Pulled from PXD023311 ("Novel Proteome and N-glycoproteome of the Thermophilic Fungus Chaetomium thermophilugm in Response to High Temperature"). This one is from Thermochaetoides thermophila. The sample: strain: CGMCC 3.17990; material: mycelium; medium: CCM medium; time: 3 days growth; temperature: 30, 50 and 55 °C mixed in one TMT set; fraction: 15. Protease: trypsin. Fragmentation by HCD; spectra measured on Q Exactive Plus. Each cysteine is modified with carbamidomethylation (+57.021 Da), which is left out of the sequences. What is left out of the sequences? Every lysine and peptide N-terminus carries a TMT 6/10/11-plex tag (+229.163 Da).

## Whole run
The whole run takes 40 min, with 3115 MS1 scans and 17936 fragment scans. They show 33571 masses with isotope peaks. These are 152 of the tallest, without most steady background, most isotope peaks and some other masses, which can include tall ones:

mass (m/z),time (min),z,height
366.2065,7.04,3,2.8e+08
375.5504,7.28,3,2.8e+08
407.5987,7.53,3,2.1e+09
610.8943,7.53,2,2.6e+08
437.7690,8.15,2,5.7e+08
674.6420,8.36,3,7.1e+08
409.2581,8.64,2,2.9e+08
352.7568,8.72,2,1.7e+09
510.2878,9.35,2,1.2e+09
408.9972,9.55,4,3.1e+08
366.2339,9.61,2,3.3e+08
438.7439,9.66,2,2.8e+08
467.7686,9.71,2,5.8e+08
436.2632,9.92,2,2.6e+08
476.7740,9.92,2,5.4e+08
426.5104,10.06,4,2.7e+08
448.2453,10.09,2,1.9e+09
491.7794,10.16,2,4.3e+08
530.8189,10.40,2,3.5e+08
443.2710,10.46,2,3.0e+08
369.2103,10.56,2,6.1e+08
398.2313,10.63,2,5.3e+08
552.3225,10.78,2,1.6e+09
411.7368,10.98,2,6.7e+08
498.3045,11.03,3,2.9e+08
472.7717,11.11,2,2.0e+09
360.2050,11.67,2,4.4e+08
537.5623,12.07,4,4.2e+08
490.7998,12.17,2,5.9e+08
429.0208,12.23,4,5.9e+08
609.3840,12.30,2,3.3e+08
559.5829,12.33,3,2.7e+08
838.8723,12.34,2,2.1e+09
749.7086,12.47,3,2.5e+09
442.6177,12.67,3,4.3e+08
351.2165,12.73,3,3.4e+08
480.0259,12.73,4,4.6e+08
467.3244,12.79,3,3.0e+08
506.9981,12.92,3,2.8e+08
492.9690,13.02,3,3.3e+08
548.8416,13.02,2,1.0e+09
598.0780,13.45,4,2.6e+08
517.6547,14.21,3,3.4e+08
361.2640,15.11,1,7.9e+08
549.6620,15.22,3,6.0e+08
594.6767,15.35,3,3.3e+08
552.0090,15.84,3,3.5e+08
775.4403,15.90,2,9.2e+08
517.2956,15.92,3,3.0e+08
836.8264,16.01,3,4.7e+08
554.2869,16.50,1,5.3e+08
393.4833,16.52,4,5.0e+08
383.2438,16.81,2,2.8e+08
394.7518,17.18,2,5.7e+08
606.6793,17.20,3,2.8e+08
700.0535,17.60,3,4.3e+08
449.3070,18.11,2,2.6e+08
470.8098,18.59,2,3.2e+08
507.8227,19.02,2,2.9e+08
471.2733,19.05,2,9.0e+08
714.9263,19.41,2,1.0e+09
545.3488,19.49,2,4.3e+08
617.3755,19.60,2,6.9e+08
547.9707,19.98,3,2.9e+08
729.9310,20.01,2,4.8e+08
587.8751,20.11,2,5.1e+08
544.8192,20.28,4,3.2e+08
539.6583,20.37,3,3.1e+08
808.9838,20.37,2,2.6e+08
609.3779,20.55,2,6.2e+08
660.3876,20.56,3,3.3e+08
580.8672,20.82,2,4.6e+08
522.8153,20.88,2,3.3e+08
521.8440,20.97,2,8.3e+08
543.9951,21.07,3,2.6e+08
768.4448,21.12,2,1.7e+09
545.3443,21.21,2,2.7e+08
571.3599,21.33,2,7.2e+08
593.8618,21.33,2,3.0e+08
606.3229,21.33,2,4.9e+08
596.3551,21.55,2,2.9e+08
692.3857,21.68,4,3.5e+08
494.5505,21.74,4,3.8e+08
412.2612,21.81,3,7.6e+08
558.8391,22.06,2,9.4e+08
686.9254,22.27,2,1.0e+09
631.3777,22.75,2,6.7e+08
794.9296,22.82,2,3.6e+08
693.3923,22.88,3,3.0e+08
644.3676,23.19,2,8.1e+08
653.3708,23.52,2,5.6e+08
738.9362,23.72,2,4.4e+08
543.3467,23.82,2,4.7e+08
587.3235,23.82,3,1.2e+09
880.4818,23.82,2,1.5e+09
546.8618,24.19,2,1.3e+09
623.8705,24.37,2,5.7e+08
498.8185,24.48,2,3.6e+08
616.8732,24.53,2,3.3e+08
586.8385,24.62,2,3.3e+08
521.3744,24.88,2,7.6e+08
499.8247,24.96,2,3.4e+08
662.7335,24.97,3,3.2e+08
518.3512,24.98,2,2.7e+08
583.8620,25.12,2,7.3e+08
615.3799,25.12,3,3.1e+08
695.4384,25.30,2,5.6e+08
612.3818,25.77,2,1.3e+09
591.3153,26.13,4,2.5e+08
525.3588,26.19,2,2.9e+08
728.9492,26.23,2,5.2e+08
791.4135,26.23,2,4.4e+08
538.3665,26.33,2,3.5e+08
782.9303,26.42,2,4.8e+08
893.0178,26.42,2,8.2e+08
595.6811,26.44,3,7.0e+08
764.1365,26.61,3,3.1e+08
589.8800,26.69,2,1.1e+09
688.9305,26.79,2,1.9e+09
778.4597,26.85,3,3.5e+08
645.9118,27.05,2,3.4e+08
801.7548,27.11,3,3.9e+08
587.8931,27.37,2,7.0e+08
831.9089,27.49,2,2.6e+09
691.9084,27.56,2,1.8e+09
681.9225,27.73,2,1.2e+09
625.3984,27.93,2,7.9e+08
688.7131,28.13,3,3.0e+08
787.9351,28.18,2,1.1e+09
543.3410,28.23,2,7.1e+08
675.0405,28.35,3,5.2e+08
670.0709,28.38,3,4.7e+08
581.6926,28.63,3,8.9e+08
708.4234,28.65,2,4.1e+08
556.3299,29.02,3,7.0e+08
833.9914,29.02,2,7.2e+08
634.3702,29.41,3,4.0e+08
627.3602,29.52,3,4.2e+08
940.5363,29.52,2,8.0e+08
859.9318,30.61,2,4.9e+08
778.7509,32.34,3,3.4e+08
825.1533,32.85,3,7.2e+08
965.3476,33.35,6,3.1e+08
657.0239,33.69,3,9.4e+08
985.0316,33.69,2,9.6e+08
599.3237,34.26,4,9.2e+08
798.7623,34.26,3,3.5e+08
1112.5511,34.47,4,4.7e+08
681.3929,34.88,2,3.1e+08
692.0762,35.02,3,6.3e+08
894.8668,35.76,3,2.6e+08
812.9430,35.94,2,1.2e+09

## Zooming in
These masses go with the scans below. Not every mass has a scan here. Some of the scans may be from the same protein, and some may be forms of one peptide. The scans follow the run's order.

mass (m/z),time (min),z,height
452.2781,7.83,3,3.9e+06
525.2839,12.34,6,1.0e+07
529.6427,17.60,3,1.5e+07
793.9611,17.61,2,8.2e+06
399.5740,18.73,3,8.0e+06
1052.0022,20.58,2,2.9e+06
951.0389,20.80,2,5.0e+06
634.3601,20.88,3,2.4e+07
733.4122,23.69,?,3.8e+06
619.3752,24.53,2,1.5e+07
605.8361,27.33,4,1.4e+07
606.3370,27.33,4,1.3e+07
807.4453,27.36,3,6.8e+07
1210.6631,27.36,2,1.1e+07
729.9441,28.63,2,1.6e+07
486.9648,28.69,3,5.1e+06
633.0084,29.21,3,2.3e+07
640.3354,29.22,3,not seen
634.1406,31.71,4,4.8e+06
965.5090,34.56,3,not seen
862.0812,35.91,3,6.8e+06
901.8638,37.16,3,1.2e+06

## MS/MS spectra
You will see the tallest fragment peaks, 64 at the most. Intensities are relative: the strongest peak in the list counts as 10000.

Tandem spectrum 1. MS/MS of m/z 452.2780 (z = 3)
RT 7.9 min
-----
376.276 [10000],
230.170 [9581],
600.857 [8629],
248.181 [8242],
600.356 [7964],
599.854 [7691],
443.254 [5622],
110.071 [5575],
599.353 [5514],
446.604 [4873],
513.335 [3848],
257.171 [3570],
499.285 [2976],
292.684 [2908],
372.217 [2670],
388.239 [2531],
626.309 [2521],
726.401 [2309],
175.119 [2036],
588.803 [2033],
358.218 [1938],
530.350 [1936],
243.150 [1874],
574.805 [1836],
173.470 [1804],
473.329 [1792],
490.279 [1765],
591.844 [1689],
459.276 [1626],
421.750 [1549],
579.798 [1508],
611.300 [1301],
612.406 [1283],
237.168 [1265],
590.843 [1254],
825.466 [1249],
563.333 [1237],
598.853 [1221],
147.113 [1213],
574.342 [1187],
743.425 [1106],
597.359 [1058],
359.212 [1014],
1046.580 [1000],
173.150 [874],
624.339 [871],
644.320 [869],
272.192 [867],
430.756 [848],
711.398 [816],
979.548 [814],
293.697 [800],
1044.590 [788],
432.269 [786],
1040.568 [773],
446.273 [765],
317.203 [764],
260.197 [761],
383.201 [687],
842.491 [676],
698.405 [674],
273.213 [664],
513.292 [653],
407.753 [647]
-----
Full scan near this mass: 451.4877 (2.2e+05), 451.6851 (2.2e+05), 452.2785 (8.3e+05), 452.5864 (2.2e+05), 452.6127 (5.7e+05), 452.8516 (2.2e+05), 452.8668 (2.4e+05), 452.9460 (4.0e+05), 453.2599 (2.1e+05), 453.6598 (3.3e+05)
Explained peaks:
376.276 → y1
513.335 → y2
257.171 → y2^2
612.406 → y3
743.425 → b4
372.217 → b4^2
842.491 → b5
421.750 → b5^2
979.548 → b6
490.279 → b6^2
597.359 → b3-NH3
726.401 → b4-NH3
825.466 → b5-NH3
446.273 → precursor-H2O^3
446.604 → precursor-NH3^3
110.071 → immonium H
230.170 → tag ion
Proposed sequence: VREEVHK
Est. probability: 0.85
Source protein: Ribosome recycling factor domain-containing protein (CTHT_0057350, G0SCI5, Chaetomium thermophilum)

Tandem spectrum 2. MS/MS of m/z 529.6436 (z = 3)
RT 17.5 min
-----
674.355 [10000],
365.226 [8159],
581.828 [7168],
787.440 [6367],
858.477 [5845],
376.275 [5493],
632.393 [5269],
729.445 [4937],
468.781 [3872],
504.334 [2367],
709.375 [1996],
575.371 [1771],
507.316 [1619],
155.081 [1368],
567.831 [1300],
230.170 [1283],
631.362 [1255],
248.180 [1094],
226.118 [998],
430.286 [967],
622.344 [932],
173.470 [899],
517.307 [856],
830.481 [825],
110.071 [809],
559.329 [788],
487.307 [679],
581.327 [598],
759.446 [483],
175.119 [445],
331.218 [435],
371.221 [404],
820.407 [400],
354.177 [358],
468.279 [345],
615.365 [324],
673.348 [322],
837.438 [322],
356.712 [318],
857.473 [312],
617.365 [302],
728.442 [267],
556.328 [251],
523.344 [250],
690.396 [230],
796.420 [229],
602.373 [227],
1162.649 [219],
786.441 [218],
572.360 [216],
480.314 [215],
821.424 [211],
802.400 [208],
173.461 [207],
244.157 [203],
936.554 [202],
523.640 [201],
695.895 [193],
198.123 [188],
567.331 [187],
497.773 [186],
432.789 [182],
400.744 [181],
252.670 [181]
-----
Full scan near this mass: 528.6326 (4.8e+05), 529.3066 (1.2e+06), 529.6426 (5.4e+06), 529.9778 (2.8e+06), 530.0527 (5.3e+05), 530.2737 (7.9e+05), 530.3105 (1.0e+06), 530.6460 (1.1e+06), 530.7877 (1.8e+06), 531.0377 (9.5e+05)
Explained peaks:
376.275 → y1
504.334 → y2
252.670 → y2^2
575.371 → y3
632.393 → y4
729.445 → y5
365.226 → y5^2
400.744 → y6^2
331.218 → b1
430.286 → b2
559.329 → b3
674.355 → b4
787.440 → b5
858.477 → b6
487.307 → y2-NH3
244.157 → y2-NH3^2
615.365 → y4-NH3
356.712 → y5-NH3^2
759.446 → a5
830.481 → a6
523.640 → precursor-H2O^3
155.081 → int. PG
226.118 → int. APG
354.177 → int. PGAQ
230.170 → tag ion
Proposed sequence: TVEDLAPGAQK
Est. probability: 0.99
Source protein: Eukaryotic translation initiation factor 2A (CTHT_0017410, G0S2J1, Chaetomium thermophilum)

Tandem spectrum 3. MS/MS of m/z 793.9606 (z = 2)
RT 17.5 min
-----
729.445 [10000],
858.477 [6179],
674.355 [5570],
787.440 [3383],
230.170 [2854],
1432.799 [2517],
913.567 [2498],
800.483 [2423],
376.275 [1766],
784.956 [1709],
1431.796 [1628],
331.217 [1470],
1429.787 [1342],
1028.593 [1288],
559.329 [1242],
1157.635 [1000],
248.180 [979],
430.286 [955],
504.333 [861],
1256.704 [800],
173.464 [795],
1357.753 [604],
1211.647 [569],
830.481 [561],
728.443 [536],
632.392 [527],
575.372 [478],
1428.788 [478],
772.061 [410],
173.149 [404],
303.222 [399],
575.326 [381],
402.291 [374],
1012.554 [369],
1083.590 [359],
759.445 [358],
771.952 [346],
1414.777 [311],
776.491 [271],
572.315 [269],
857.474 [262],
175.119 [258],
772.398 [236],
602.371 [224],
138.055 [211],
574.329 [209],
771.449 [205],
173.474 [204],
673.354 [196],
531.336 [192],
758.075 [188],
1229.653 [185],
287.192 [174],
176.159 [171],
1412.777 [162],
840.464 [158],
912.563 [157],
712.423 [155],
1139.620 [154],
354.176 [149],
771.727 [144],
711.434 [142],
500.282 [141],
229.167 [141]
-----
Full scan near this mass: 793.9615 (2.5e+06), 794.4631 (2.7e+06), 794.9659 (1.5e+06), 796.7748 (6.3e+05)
The same neutral mass as scan 2, in a different charge state and at about the same time. Recurring here: that scan's b4, b5, b6, y1, y2, y3, y4 and y5.
Explained peaks:
376.275 → y1
504.333 → y2
575.372 → y3
632.392 → y4
729.445 → y5
800.483 → y6
913.567 → y7
1028.593 → y8
1157.635 → y9
1256.704 → y10
331.217 → b1
430.286 → b2
559.329 → b3
674.355 → b4
787.440 → b5
858.477 → b6
1012.554 → b8
1083.590 → b9
1211.647 → b10
712.423 → y5-NH3
1139.620 → y9-H2O
840.464 → b6-H2O
303.222 → a1
402.291 → a2
531.336 → a3
759.445 → a5
830.481 → a6
784.956 → precursor-H2O^2
354.176 → int. PGAQ
230.170 → tag ion
Proposed sequence: TVEDLAPGAQK
Est. probability: 0.99
Source protein: Eukaryotic translation initiation factor 2A (CTHT_0017410, G0S2J1, Chaetomium thermophilum)

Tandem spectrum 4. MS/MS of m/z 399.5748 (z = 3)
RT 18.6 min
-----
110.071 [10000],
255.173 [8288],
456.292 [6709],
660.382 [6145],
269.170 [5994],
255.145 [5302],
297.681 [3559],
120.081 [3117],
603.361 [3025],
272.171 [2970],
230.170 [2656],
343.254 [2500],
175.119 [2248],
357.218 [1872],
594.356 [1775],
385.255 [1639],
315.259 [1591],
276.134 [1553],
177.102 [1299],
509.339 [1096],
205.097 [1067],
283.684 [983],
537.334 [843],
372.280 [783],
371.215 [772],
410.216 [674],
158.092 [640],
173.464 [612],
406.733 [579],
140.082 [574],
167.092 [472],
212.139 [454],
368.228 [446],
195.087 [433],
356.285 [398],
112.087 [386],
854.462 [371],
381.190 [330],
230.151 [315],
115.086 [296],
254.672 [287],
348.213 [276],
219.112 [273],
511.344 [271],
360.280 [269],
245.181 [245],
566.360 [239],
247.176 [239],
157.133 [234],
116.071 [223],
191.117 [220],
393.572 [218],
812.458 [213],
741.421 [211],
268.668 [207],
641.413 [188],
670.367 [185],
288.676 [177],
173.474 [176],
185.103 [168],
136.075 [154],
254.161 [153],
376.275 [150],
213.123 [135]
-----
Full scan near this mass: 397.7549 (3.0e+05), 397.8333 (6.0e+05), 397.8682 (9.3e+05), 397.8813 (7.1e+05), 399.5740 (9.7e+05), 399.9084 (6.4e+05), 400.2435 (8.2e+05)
Explained peaks:
175.119 → y1
272.171 → y2
385.255 → y3
456.292 → y4
603.361 → y5
660.382 → y6
854.462 → y8
343.254 → b1
537.334 → b3
269.170 → b3^2
594.356 → b4
297.681 → b4^2
741.421 → b5
371.215 → b5^2
812.458 → b6
406.733 → b6^2
158.092 → y1-NH3
254.161 → y2-H2O
255.145 → y2-NH3
368.228 → y3-NH3
288.676 → b4-H2O^2
315.259 → a1
372.280 → a2
509.339 → a3
566.360 → a4
393.572 → precursor-H2O^3
167.092 → int. GH-CO
177.102 → int. GF-CO
191.117 → int. FA-CO
195.087 → int. GH
205.097 → int. GF
219.112 → int. FA
276.134 → int. GFA
110.071 → immonium H
112.087 → immonium R-NH3
120.081 → immonium F
230.170 → tag ion
Proposed sequence: IGHGFALPR
Est. probability: 0.99
Source protein: adenosine deaminase (CTHT_0041000, G0SA49, Chaetomium thermophilum)

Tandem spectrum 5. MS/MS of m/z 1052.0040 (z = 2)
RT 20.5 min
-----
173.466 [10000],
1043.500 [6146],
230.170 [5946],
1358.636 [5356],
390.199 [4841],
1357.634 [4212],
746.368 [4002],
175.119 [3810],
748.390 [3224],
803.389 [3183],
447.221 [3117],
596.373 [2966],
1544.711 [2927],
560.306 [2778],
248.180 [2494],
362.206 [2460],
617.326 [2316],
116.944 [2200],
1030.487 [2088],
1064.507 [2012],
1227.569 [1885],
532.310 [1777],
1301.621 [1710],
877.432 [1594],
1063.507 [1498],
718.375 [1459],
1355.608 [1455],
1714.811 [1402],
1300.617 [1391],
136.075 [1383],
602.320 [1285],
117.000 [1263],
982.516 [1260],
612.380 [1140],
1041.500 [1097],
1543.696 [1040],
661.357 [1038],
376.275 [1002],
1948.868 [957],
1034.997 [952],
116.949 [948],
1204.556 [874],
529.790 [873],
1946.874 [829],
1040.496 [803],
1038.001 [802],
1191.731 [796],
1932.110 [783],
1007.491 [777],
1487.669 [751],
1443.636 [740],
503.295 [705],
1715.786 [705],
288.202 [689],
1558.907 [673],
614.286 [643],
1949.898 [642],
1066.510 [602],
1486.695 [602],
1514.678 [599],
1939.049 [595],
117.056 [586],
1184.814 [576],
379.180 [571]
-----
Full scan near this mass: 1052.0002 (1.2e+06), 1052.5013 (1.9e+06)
Explained peaks:
175.119 → y1
288.202 → y2
503.295 → y4
661.357 → y6
748.390 → y7
877.432 → y8
1040.496 → y9
1300.617 → y11
1357.634 → y12
1543.696 → y14
390.199 → b1
447.221 → b2
560.306 → b3
617.326 → b4
746.368 → b5
803.389 → b6
1063.507 → b8
1355.608 → b10
362.206 → a1
532.310 → a3
718.375 → a5
136.075 → immonium Y
230.170 → tag ion
1301.621 → y11+i
1358.636 → y12+i
Proposed sequence: CGLGEGPYYESASNTLR
Est. probability: 0.99
Source protein: SMP-30/Gluconolactonase/LRE-like region domain-containing protein (CTHT_0024290, G0S5C2, Chaetomium thermophilum)

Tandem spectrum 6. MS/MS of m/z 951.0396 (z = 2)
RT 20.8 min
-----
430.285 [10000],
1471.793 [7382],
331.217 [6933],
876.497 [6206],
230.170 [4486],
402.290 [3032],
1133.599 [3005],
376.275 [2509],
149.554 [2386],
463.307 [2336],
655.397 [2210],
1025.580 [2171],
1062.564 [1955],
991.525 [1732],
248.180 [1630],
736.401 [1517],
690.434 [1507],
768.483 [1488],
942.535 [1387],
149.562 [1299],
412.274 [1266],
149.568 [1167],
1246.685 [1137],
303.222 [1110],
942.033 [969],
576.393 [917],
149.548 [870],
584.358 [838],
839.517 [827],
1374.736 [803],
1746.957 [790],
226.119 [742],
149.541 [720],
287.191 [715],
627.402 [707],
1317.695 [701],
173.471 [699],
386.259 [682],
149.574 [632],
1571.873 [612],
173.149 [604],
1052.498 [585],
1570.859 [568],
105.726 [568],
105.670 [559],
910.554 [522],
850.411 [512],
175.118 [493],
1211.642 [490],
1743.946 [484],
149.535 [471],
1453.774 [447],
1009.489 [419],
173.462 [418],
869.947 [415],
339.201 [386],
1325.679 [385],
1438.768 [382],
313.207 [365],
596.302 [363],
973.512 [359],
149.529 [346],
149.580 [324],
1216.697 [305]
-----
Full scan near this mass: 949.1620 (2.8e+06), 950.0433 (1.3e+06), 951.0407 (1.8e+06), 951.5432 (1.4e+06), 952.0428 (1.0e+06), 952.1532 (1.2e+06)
Explained peaks:
376.275 → y1
463.307 → y2
576.393 → y3
690.434 → y4
876.497 → y6
991.525 → y7
1062.564 → y8
1133.599 → y9
1246.685 → y10
1374.736 → y12
1471.793 → y13
736.401 → y13^2
1570.859 → y14
331.217 → b1
430.285 → b2
584.358 → b4
655.397 → b5
768.483 → b6
839.517 → b7
910.554 → b8
1025.580 → b9
1211.642 → b11
1325.679 → b12
1438.768 → b13
973.512 → y7-H2O
1453.774 → y13-H2O
412.274 → b2-H2O
303.222 → a1
402.290 → a2
627.402 → a5
942.033 → precursor-H2O^2
226.119 → int. PGA
339.201 → int. PGAI
230.170 → tag ion
942.535 → precursor-H2O^2+i
1571.873 → y14+i
Proposed sequence: TVPGAIAADGENLSK
Est. probability: 0.99
Source protein: Eukaryotic translation initiation factor 2A (CTHT_0017410, G0S2J1, Chaetomium thermophilum)

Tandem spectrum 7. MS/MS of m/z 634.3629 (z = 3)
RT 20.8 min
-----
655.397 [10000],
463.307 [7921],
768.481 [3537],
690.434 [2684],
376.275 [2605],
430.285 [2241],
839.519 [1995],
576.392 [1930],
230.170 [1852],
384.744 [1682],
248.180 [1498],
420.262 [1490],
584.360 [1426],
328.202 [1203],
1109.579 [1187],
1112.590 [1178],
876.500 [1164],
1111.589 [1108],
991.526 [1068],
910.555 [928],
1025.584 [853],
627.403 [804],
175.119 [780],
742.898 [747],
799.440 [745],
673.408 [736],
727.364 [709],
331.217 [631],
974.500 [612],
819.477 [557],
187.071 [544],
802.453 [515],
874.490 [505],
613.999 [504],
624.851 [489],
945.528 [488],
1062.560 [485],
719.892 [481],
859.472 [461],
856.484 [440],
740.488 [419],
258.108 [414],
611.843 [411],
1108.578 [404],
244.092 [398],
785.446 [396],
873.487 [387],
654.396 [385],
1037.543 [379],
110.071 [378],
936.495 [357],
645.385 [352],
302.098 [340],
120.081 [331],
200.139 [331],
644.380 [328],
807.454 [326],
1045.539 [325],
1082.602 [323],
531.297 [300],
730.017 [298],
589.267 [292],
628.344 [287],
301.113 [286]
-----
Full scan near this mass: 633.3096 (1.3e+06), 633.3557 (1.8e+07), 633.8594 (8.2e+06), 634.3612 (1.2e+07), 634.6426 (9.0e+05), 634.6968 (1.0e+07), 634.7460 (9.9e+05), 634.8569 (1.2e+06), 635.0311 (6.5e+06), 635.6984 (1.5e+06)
The same neutral mass as scan 6, at another charge and at about the same time. Shared peaks include that scan's b9, y1, y2, y3, y4, y6, y7 and y8.
Explained peaks:
376.275 → y1
463.307 → y2
576.392 → y3
690.434 → y4
819.477 → y5
876.500 → y6
991.526 → y7
1062.560 → y8
331.217 → b1
430.285 → b2
584.360 → b4
655.397 → b5
768.481 → b6
839.519 → b7
910.555 → b8
1025.584 → b9
1082.602 → b10
673.408 → y4-NH3
802.453 → y5-NH3
859.472 → y6-NH3
974.500 → y7-NH3
1045.539 → y8-NH3
627.403 → a5
740.488 → a6
187.071 → int. AD
244.092 → int. EN
258.108 → int. AAD
301.113 → int. GEN
302.098 → int. DGE
230.170 → tag ion
Proposed sequence: TVPGAIAADGENLSK
Est. probability: 0.99
Source protein: Eukaryotic translation initiation factor 2A (CTHT_0017410, G0S2J1, Chaetomium thermophilum)

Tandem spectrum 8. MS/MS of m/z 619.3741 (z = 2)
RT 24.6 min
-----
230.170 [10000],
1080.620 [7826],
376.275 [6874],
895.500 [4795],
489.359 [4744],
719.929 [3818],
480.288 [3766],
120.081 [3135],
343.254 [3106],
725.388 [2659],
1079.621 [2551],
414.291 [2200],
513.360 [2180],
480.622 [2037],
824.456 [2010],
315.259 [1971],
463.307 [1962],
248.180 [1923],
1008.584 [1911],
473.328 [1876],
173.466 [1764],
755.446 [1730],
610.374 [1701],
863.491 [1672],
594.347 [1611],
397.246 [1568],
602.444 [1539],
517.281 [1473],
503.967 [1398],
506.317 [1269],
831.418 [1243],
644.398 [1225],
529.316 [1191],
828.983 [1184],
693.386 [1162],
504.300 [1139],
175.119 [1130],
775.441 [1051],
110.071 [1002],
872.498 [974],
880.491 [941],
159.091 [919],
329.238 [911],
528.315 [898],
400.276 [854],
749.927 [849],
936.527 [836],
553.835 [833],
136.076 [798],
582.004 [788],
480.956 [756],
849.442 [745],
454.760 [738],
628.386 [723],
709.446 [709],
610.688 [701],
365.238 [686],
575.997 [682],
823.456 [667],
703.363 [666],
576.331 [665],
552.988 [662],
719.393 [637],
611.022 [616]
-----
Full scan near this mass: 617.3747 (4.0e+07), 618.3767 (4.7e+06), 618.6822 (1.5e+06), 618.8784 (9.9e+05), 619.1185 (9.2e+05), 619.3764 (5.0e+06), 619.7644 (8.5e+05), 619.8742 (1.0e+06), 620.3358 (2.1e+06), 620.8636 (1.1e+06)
Explained peaks:
376.275 → y1
463.307 → y2
594.347 → y3
725.388 → y4
824.456 → y5
895.500 → y6
343.254 → b1
414.291 → b2
513.360 → b3
644.398 → b4
775.441 → b5
576.331 → y3-H2O
315.259 → a1
610.374 → precursor-H2O^2
230.170 → tag ion
Proposed sequence: LAVMMSK
Est. probability: 0.99
Source protein: Exportin-T (CTHT_0070330, G0SHK4, Chaetomium thermophilum)

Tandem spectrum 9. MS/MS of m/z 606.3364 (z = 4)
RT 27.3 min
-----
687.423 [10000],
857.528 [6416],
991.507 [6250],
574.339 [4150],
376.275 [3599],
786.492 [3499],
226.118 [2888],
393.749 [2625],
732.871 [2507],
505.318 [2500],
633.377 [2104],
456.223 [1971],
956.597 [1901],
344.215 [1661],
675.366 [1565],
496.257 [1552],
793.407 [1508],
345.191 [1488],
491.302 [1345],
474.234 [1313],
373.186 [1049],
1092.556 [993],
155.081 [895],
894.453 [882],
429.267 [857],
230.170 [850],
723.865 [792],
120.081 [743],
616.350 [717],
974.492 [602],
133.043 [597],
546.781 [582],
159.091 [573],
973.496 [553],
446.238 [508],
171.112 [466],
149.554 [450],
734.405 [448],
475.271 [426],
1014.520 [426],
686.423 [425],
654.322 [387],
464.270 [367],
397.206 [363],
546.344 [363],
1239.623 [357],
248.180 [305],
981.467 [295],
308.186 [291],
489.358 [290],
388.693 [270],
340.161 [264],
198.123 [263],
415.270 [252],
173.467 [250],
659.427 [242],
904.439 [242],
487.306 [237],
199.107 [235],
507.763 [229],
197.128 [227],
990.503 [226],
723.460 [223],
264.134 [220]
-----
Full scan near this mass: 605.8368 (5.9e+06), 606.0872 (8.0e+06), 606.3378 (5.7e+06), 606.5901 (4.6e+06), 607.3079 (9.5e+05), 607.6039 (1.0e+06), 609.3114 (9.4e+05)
Explained peaks:
376.275 → y1
505.318 → y2
633.377 → y3
793.407 → y4
397.206 → y4^2
894.453 → y5
991.507 → y6
496.257 → y6^2
1092.556 → y7
546.781 → y7^2
1239.623 → y8
732.871 → y11^2
475.271 → b3
574.339 → b4
687.423 → b5
786.492 → b6
857.528 → b7
956.597 → b8
487.306 → y2-H2O
616.350 → y3-NH3
308.186 → y3-H2O^2
388.693 → y4-NH3^2
973.496 → y6-H2O
723.865 → y11-H2O^2
546.344 → a4
659.427 → a5
155.081 → int. PG
171.112 → int. VA
197.128 → int. VP
199.107 → int. TP
226.118 → int. PGA
373.186 → int. PGAF
474.234 → int. PGAFT
120.081 → immonium F
133.043 → immonium C(cam)
230.170 → tag ion
974.492 → y6-H2O+i
Proposed sequence: GTSVLVAVPGAFTPTCQEK as its M+2 isotope
Est. probability: 0.99
Source protein: Peroxiredoxin AHP1 (AHP1, G0S1P8, Chaetomium thermophilum)

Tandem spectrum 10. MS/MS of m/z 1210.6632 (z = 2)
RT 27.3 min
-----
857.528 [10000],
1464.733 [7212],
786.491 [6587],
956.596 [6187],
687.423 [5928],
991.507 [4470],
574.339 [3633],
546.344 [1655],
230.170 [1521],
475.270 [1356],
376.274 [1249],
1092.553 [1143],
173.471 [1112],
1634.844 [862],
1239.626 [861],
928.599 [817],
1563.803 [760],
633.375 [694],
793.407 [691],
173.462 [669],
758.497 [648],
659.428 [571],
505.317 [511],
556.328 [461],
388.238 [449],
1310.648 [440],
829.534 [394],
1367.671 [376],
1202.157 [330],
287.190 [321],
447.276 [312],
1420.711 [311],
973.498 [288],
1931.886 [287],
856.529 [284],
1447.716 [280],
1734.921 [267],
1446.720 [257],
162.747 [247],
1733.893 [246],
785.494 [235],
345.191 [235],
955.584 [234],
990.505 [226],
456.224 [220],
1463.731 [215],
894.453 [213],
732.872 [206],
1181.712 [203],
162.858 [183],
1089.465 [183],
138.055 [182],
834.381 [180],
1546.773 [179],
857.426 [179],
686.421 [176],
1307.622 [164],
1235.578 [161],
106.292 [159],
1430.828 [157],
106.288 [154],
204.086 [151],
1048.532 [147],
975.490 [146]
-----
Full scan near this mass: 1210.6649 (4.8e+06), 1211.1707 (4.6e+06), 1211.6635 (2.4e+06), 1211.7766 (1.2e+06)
Explained peaks:
376.274 → y1
505.317 → y2
633.375 → y3
793.407 → y4
894.453 → y5
991.507 → y6
1092.553 → y7
1239.626 → y8
1310.648 → y9
1367.671 → y10
1464.733 → y11
732.872 → y11^2
1563.803 → y12
1634.844 → y13
1733.893 → y14
287.190 → b1
388.238 → b2
475.270 → b3
574.339 → b4
687.423 → b5
786.491 → b6
857.528 → b7
956.596 → b8
1181.712 → b11
973.498 → y6-H2O
1446.720 → y11-H2O
1447.716 → y11-NH3
1546.773 → y12-NH3
556.328 → b4-H2O
447.276 → a3
546.344 → a4
659.428 → a5
758.497 → a6
829.534 → a7
928.599 → a8
1202.157 → precursor-NH3^2
230.170 → tag ion
Proposed sequence: GTSVLVAVPGAFTPTCQEK
Est. probability: 0.99
Source protein: Peroxiredoxin AHP1 (AHP1, G0S1P8, Chaetomium thermophilum)

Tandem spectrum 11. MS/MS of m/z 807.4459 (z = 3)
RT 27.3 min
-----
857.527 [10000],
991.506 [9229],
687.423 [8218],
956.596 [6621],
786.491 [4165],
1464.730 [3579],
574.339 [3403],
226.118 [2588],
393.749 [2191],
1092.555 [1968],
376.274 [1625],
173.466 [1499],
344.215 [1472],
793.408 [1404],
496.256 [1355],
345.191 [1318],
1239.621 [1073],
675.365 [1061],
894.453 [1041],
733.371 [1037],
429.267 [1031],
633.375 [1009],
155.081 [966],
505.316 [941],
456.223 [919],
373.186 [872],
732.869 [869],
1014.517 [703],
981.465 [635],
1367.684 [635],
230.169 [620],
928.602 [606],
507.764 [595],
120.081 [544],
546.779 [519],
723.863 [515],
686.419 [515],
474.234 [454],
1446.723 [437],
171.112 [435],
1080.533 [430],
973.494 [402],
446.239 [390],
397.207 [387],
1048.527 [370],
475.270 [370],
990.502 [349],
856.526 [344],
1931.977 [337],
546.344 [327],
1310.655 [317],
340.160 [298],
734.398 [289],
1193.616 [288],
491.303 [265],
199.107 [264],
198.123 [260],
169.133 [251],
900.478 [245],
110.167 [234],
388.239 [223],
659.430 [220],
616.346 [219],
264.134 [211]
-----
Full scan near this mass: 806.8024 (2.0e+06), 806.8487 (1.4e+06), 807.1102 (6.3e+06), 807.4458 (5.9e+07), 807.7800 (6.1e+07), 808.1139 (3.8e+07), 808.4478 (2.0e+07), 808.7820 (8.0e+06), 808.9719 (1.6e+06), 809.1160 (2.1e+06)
Same neutral mass as scan 10, in a different charge state and at about the same time. Shared peaks include that scan's y5, y6, y7, y8, y9, y10, y11 and y11^2.
Explained peaks:
376.274 → y1
505.316 → y2
633.375 → y3
793.408 → y4
397.207 → y4^2
894.453 → y5
991.506 → y6
496.256 → y6^2
1092.555 → y7
546.779 → y7^2
1239.621 → y8
1310.655 → y9
1367.684 → y10
1464.730 → y11
732.869 → y11^2
388.239 → b2
475.270 → b3
574.339 → b4
687.423 → b5
786.491 → b6
857.527 → b7
956.596 → b8
616.346 → y3-NH3
973.494 → y6-H2O
1446.723 → y11-H2O
723.863 → y11-H2O^2
546.344 → a4
659.430 → a5
928.602 → a8
155.081 → int. PG
171.112 → int. VA
199.107 → int. TP
226.118 → int. PGA
373.186 → int. PGAF
474.234 → int. PGAFT
120.081 → immonium F
230.169 → tag ion
733.371 → y11^2+i
Proposed sequence: GTSVLVAVPGAFTPTCQEK
Est. probability: 0.99
Source protein: Peroxiredoxin AHP1 (AHP1, G0S1P8, Chaetomium thermophilum)

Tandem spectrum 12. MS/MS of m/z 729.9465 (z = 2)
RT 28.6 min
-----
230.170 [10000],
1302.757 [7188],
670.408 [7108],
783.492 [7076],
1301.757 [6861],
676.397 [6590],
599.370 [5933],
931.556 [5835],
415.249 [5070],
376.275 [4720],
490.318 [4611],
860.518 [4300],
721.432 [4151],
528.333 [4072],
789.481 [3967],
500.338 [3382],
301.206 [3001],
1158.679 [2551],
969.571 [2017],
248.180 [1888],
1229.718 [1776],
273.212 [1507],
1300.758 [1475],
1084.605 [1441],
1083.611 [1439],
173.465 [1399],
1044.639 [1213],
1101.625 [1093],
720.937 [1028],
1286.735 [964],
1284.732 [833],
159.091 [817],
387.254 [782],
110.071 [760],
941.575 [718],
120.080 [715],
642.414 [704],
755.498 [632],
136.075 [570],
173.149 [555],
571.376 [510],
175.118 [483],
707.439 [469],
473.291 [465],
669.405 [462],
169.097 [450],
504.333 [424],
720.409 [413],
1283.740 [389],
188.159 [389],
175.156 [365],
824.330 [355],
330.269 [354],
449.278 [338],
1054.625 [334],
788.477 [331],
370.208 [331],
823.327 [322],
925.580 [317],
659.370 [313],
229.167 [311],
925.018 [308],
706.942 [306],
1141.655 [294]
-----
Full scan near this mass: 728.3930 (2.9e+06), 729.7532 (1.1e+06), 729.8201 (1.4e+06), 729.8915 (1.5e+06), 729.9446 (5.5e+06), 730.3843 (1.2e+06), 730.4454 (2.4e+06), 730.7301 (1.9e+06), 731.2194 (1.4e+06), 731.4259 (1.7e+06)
Explained peaks:
376.275 → y1
490.318 → y2
676.397 → y3
789.481 → y4
860.518 → y5
931.556 → y6
1044.639 → y7
1158.679 → y8
301.206 → b1
415.249 → b2
528.333 → b3
599.370 → b4
670.408 → b5
783.492 → b6
969.571 → b7
1083.611 → b8
473.291 → y2-NH3
659.370 → y3-NH3
1141.655 → y8-NH3
273.212 → a1
387.254 → a2
500.338 → a3
571.376 → a4
642.414 → a5
755.498 → a6
941.575 → a7
720.937 → precursor-H2O^2
721.432 → precursor-NH3^2
370.208 → int. NIAA
159.091 → immonium W
230.170 → tag ion
1084.605 → b8+i
Proposed sequence: ANIAALWNK
Est. probability: 0.99
Source protein: adenosine deaminase (CTHT_0041000, G0SA49, Chaetomium thermophilum)

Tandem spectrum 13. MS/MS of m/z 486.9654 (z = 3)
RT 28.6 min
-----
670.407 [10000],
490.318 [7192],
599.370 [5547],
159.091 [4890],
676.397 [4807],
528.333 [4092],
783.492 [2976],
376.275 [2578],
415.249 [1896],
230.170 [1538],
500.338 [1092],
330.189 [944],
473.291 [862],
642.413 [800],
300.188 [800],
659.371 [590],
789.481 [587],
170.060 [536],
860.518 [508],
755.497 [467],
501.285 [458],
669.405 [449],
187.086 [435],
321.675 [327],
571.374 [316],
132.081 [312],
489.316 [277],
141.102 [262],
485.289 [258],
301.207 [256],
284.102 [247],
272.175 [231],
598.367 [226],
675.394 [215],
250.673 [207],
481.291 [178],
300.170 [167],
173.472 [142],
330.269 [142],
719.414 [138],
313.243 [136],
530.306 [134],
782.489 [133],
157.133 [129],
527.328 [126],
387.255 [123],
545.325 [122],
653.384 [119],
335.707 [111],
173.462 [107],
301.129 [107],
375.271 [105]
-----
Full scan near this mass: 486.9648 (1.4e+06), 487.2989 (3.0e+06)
Same neutral mass as scan 12, in a different charge state and at about the same time. Recurring here: scan 12's b4, b5, b6, y1, y2, y3, y4 and y5.
Explained peaks:
376.275 → y1
490.318 → y2
676.397 → y3
789.481 → y4
860.518 → y5
301.207 → b1
415.249 → b2
528.333 → b3
599.370 → b4
670.407 → b5
783.492 → b6
473.291 → y2-NH3
659.371 → y3-NH3
330.189 → y3-NH3^2
653.384 → b5-NH3
387.255 → a2
500.338 → a3
571.374 → a4
642.413 → a5
755.497 → a6
481.291 → precursor-NH3^3
272.175 → int. LW-CO
300.170 → int. LW
301.129 → int. WN
159.091 → immonium W
230.170 → tag ion
Proposed sequence: ANIAALWNK
Est. probability: 0.99
Source protein: adenosine deaminase (CTHT_0041000, G0SA49, Chaetomium thermophilum)

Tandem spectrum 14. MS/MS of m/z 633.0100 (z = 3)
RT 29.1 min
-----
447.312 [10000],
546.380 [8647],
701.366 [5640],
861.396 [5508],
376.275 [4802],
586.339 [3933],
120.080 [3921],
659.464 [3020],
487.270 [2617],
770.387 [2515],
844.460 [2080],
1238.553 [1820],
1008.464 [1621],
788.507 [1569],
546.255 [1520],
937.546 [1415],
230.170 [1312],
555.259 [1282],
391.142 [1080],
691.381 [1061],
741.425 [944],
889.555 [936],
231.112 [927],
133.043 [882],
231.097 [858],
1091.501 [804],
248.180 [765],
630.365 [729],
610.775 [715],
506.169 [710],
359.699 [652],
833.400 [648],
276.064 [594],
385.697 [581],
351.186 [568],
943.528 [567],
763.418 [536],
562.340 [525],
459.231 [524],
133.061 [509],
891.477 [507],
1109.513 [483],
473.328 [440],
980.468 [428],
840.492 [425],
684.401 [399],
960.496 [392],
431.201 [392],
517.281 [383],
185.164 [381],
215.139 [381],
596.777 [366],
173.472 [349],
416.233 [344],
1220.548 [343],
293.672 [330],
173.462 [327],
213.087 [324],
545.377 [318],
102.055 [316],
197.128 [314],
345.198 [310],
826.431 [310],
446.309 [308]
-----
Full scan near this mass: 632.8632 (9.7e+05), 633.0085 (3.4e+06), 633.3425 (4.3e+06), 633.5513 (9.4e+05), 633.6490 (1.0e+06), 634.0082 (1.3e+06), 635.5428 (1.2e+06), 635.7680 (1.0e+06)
Explained peaks:
376.275 → y1
447.312 → y2
546.380 → y3
659.464 → y4
788.507 → y5
889.555 → y6
345.198 → b1
416.233 → b2
487.270 → b3
586.339 → b4
701.366 → b5
861.396 → b6
1008.464 → b7
1109.513 → b8
1238.553 → b9
1091.501 → b8-H2O
1220.548 → b9-H2O
833.400 → a6
980.468 → a7
213.087 → int. TE-H2O
231.097 → int. TE
276.064 → int. DC
102.055 → immonium E
120.080 → immonium F
133.043 → immonium C(cam)
230.170 → tag ion
Proposed sequence: DAAVDCFTEIVAK
Est. probability: 0.99
Source protein: Exportin-T (CTHT_0070330, G0SHK4, Chaetomium thermophilum)

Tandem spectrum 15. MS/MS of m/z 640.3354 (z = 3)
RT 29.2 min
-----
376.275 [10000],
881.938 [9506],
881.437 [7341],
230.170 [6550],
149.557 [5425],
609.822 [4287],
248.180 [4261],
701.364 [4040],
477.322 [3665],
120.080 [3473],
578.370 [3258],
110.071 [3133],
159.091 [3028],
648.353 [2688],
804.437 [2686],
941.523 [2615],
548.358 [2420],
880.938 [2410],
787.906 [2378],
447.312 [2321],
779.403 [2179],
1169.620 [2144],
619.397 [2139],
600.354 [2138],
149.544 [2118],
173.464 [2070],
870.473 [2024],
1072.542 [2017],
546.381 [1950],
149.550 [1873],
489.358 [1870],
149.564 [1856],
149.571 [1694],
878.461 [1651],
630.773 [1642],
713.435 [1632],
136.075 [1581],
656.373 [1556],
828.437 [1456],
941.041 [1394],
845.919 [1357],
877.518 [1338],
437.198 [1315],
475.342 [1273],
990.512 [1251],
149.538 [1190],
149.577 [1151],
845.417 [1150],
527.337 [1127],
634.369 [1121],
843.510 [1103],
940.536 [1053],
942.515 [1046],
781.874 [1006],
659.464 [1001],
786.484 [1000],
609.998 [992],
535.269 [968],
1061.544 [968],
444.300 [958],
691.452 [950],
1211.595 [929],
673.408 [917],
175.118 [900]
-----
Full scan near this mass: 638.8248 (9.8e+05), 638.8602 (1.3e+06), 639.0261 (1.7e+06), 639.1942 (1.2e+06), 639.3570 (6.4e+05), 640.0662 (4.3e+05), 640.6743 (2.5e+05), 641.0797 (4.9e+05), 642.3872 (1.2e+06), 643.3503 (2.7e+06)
Compared with scan 14, this peptide measures about 21.98 Da heavier. Recurring here: that scan's b5, y1, y2, y3 and y4.
Explained peaks:
376.275 → y1
447.312 → y2
546.381 → y3
659.464 → y4
609.822 → y8^2
787.906 → y12^2
701.364 → b5
120.080 → immonium F
230.170 → tag ion
Proposed sequence: DAAVDCFTEIVAK with a sodium ion in place of a proton (+21.982 Da) (unlocalised)
Est. probability: 0.90
Source protein: Exportin-T (CTHT_0070330, G0SHK4, Chaetomium thermophilum)

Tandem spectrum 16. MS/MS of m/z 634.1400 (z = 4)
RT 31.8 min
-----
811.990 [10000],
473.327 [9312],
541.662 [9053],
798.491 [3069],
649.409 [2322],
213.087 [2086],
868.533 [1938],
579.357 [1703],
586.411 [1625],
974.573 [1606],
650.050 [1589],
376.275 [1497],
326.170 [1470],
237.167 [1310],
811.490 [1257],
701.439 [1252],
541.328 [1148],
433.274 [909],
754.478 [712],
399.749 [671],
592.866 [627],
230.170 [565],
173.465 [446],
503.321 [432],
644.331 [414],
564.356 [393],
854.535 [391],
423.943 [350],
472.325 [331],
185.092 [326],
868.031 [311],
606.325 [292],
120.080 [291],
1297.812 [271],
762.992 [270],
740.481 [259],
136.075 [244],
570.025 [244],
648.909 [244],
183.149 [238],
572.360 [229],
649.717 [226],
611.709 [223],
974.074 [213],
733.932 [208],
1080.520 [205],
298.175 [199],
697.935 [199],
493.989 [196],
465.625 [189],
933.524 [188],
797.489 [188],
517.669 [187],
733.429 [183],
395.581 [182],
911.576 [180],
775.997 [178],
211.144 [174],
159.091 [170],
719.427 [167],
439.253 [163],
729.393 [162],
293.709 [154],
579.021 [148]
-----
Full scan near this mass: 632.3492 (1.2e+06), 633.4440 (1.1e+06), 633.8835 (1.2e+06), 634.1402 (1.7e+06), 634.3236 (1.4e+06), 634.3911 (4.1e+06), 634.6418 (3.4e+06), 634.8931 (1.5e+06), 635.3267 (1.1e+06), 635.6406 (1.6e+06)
Explained peaks: nothing assigned
Proposed sequence: no reliable match

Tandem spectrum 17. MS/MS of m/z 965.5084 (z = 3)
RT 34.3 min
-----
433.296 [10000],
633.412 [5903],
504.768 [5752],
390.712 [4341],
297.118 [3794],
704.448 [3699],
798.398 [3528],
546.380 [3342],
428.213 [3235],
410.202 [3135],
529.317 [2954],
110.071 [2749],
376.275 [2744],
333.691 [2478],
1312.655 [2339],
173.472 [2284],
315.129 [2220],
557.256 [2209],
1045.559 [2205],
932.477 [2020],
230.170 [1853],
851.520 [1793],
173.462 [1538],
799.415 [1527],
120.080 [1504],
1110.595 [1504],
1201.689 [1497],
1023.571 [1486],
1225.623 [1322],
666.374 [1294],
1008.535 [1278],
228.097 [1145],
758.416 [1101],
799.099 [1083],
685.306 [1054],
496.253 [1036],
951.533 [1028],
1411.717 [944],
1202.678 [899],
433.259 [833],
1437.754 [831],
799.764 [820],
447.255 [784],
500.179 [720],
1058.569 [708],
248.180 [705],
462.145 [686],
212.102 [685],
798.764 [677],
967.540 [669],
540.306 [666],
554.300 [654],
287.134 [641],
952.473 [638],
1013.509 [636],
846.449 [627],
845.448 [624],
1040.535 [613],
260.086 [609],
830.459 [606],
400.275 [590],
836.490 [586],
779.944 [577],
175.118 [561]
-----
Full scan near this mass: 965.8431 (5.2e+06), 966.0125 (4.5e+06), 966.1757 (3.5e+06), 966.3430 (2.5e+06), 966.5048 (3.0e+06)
Explained peaks: nothing assigned
Proposed sequence: no peptide assigned

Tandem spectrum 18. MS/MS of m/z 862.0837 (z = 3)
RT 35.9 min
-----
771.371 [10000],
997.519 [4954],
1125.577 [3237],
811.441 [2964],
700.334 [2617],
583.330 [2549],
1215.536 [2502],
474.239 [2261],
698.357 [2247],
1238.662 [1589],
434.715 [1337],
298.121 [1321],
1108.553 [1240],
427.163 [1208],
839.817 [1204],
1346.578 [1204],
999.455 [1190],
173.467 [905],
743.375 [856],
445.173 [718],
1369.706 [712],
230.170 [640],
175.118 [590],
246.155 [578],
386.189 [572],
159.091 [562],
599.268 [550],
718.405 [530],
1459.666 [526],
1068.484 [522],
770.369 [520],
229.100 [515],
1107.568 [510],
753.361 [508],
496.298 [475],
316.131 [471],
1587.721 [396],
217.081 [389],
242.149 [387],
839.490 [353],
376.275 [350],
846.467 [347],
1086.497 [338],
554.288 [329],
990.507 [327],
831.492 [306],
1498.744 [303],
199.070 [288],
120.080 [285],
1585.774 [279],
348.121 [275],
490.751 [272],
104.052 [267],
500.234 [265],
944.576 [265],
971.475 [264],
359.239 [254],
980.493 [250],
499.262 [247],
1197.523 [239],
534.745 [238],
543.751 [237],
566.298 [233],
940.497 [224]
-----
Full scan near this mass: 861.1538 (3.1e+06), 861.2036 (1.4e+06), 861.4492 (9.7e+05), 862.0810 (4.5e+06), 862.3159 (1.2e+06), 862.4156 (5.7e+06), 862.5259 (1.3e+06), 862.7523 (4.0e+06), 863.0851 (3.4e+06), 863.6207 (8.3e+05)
Explained peaks:
175.118 → y1
246.155 → y2
359.239 → y3
496.298 → y4
583.330 → y5
698.357 → y6
811.441 → y7
997.519 → y8
499.262 → y8^2
1125.577 → y9
1238.662 → y10
1369.706 → y11
1498.744 → y12
1585.774 → y13
474.239 → b2
700.334 → b4
771.371 → b5
999.455 → b7
1086.497 → b8
1215.536 → b9
1346.578 → b10
1459.666 → b11
1587.721 → b12
566.298 → y5-NH3
980.493 → y8-NH3
490.751 → y8-NH3^2
1107.568 → y9-H2O
1108.553 → y9-NH3
554.288 → y9-H2O^2
753.361 → b5-H2O
1068.484 → b8-H2O
1197.523 → b9-H2O
743.375 → a5
971.475 → a7
199.070 → int. SE-H2O
217.081 → int. SE
229.100 → int. PM
242.149 → int. LQ
298.121 → int. PMS-H2O
316.131 → int. PMS
348.121 → int. MSE
445.173 → int. PMSE
104.052 → immonium M
159.091 → immonium W
230.170 → tag ion
Proposed sequence: EDPEAPMSEMLQWLDSHIAR
Est. probability: 0.99
Source protein: DNA/RNA-binding domain-containing protein (CTHT_0014880, G0S1U8, Chaetomium thermophilum)

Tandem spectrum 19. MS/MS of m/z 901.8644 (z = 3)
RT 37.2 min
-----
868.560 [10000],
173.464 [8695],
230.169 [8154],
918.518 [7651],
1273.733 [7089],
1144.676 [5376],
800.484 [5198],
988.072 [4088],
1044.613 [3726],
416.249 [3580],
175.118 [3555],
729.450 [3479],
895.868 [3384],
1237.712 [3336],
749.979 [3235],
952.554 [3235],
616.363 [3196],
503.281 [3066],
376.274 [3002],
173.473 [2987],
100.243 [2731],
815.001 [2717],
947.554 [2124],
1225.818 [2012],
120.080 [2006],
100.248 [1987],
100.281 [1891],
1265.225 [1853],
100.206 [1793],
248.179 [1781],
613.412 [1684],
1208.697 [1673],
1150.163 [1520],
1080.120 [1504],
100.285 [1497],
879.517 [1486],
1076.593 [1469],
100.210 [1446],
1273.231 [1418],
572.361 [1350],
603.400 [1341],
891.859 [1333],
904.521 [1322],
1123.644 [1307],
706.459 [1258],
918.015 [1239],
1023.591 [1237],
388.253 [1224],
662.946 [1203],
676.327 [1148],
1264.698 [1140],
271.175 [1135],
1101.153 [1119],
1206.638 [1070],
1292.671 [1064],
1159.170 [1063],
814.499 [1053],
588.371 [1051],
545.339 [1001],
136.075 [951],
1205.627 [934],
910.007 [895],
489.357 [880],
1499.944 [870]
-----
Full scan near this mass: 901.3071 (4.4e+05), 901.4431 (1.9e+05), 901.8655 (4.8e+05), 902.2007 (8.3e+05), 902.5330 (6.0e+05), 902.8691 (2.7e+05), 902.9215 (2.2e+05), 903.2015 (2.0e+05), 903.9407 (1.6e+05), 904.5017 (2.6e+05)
Explained peaks:
175.118 → y1
545.339 → y5
868.560 → y8
1225.818 → y9
613.412 → y9^2
662.946 → y10^2
706.459 → y11^2
749.979 → y12^2
814.499 → y13^2
952.554 → y15^2
988.072 → y16^2
1044.613 → y17^2
1101.153 → y18^2
1144.676 → y19^2
416.249 → b1
503.281 → b2
616.363 → b3
729.450 → b4
800.484 → b5
947.554 → b6
1076.593 → b7
1205.627 → b8
1292.671 → b9
918.518 → b12^2
1023.591 → b14^2
1080.120 → b15^2
1123.644 → b16^2
1159.170 → b17^2
1208.697 → b18^2
271.175 → y2-NH3
910.007 → b12-NH3^2
1150.163 → b17-H2O^2
388.253 → a1
588.371 → a3
895.868 → precursor-H2O^3
120.080 → immonium F
230.169 → tag ion
1206.638 → b8+i
Proposed sequence: WSILAFEESSVKPIISAVLR
Est. probability: 0.99
Source protein: Ribosome recycling factor domain-containing protein (CTHT_0057350, G0SCI5, Chaetomium thermophilum)

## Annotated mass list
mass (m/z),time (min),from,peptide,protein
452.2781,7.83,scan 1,VREEVHK,Ribosome recycling factor domain-containing protein (G0SCI5)
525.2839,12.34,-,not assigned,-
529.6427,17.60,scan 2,TVEDLAPGAQK,Eukaryotic translation initiation factor 2A (G0S2J1)
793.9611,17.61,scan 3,TVEDLAPGAQK,Eukaryotic translation initiation factor 2A (G0S2J1)
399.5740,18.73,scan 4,IGHGFALPR,adenosine deaminase (G0SA49)
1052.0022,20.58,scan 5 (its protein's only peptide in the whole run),CGLGEGPYYESASNTLR,SMP-30/Gluconolactonase/LRE-like region domain-containing protein (G0S5C2) (rests on one peptide)
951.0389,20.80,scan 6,TVPGAIAADGENLSK,Eukaryotic translation initiation factor 2A (G0S2J1)
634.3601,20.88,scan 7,TVPGAIAADGENLSK,Eukaryotic translation initiation factor 2A (G0S2J1)
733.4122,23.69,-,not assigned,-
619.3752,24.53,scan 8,LAVMMSK,Exportin-T (G0SHK4)
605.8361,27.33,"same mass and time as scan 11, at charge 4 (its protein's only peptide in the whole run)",GTSVLVAVPGAFTPTCQEK,AHP1 (rests on one peptide)
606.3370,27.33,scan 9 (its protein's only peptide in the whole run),GTSVLVAVPGAFTPTCQEK as its M+2 isotope,AHP1 (rests on one peptide)
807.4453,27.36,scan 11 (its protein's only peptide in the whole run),GTSVLVAVPGAFTPTCQEK,AHP1 (rests on one peptide)
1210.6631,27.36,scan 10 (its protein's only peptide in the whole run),GTSVLVAVPGAFTPTCQEK,AHP1 (rests on one peptide)
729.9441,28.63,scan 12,ANIAALWNK,adenosine deaminase (G0SA49)
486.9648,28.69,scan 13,ANIAALWNK,adenosine deaminase (G0SA49)
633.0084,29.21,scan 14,DAAVDCFTEIVAK,Exportin-T (G0SHK4)
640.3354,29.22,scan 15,"DAAVDCFTEIVAK and a sodium ion in place of a proton (+21.982 Da), position not fixed by the fragments",Exportin-T (G0SHK4)
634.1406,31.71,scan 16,not assigned,-
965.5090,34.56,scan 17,not assigned,-
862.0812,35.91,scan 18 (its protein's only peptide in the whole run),EDPEAPMSEMLQWLDSHIAR,DNA/RNA-binding domain-containing protein (G0S1U8) (rests on one peptide)
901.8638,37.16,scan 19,WSILAFEESSVKPIISAVLR,Ribosome recycling factor domain-containing protein (G0SCI5)

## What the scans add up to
- Scans 1 and 19: 2 peptides of Ribosome recycling factor domain-containing protein (CTHT_0057350, G0SCI5, Chaetomium thermophilum). These scans cover residues 168-187 and 232-238 of its 292 residues.
- Scans 2, 3, 6 and 7: 2 peptides of Eukaryotic translation initiation factor 2A (CTHT_0017410, G0S2J1, Chaetomium thermophilum). These scans cover residues 111-121 and 508-522 of its 677 residues.
- Scans 4, 12 and 13: 2 peptides of adenosine deaminase (CTHT_0041000, G0SA49, Chaetomium thermophilum). These scans cover residues 53-61 and 482-490 of its 619 residues.
- Scans 8, 14 and 15: 2 peptides of Exportin-T (CTHT_0070330, G0SHK4, Chaetomium thermophilum). These scans cover residues 255-267 and 506-512 of its 1054 residues.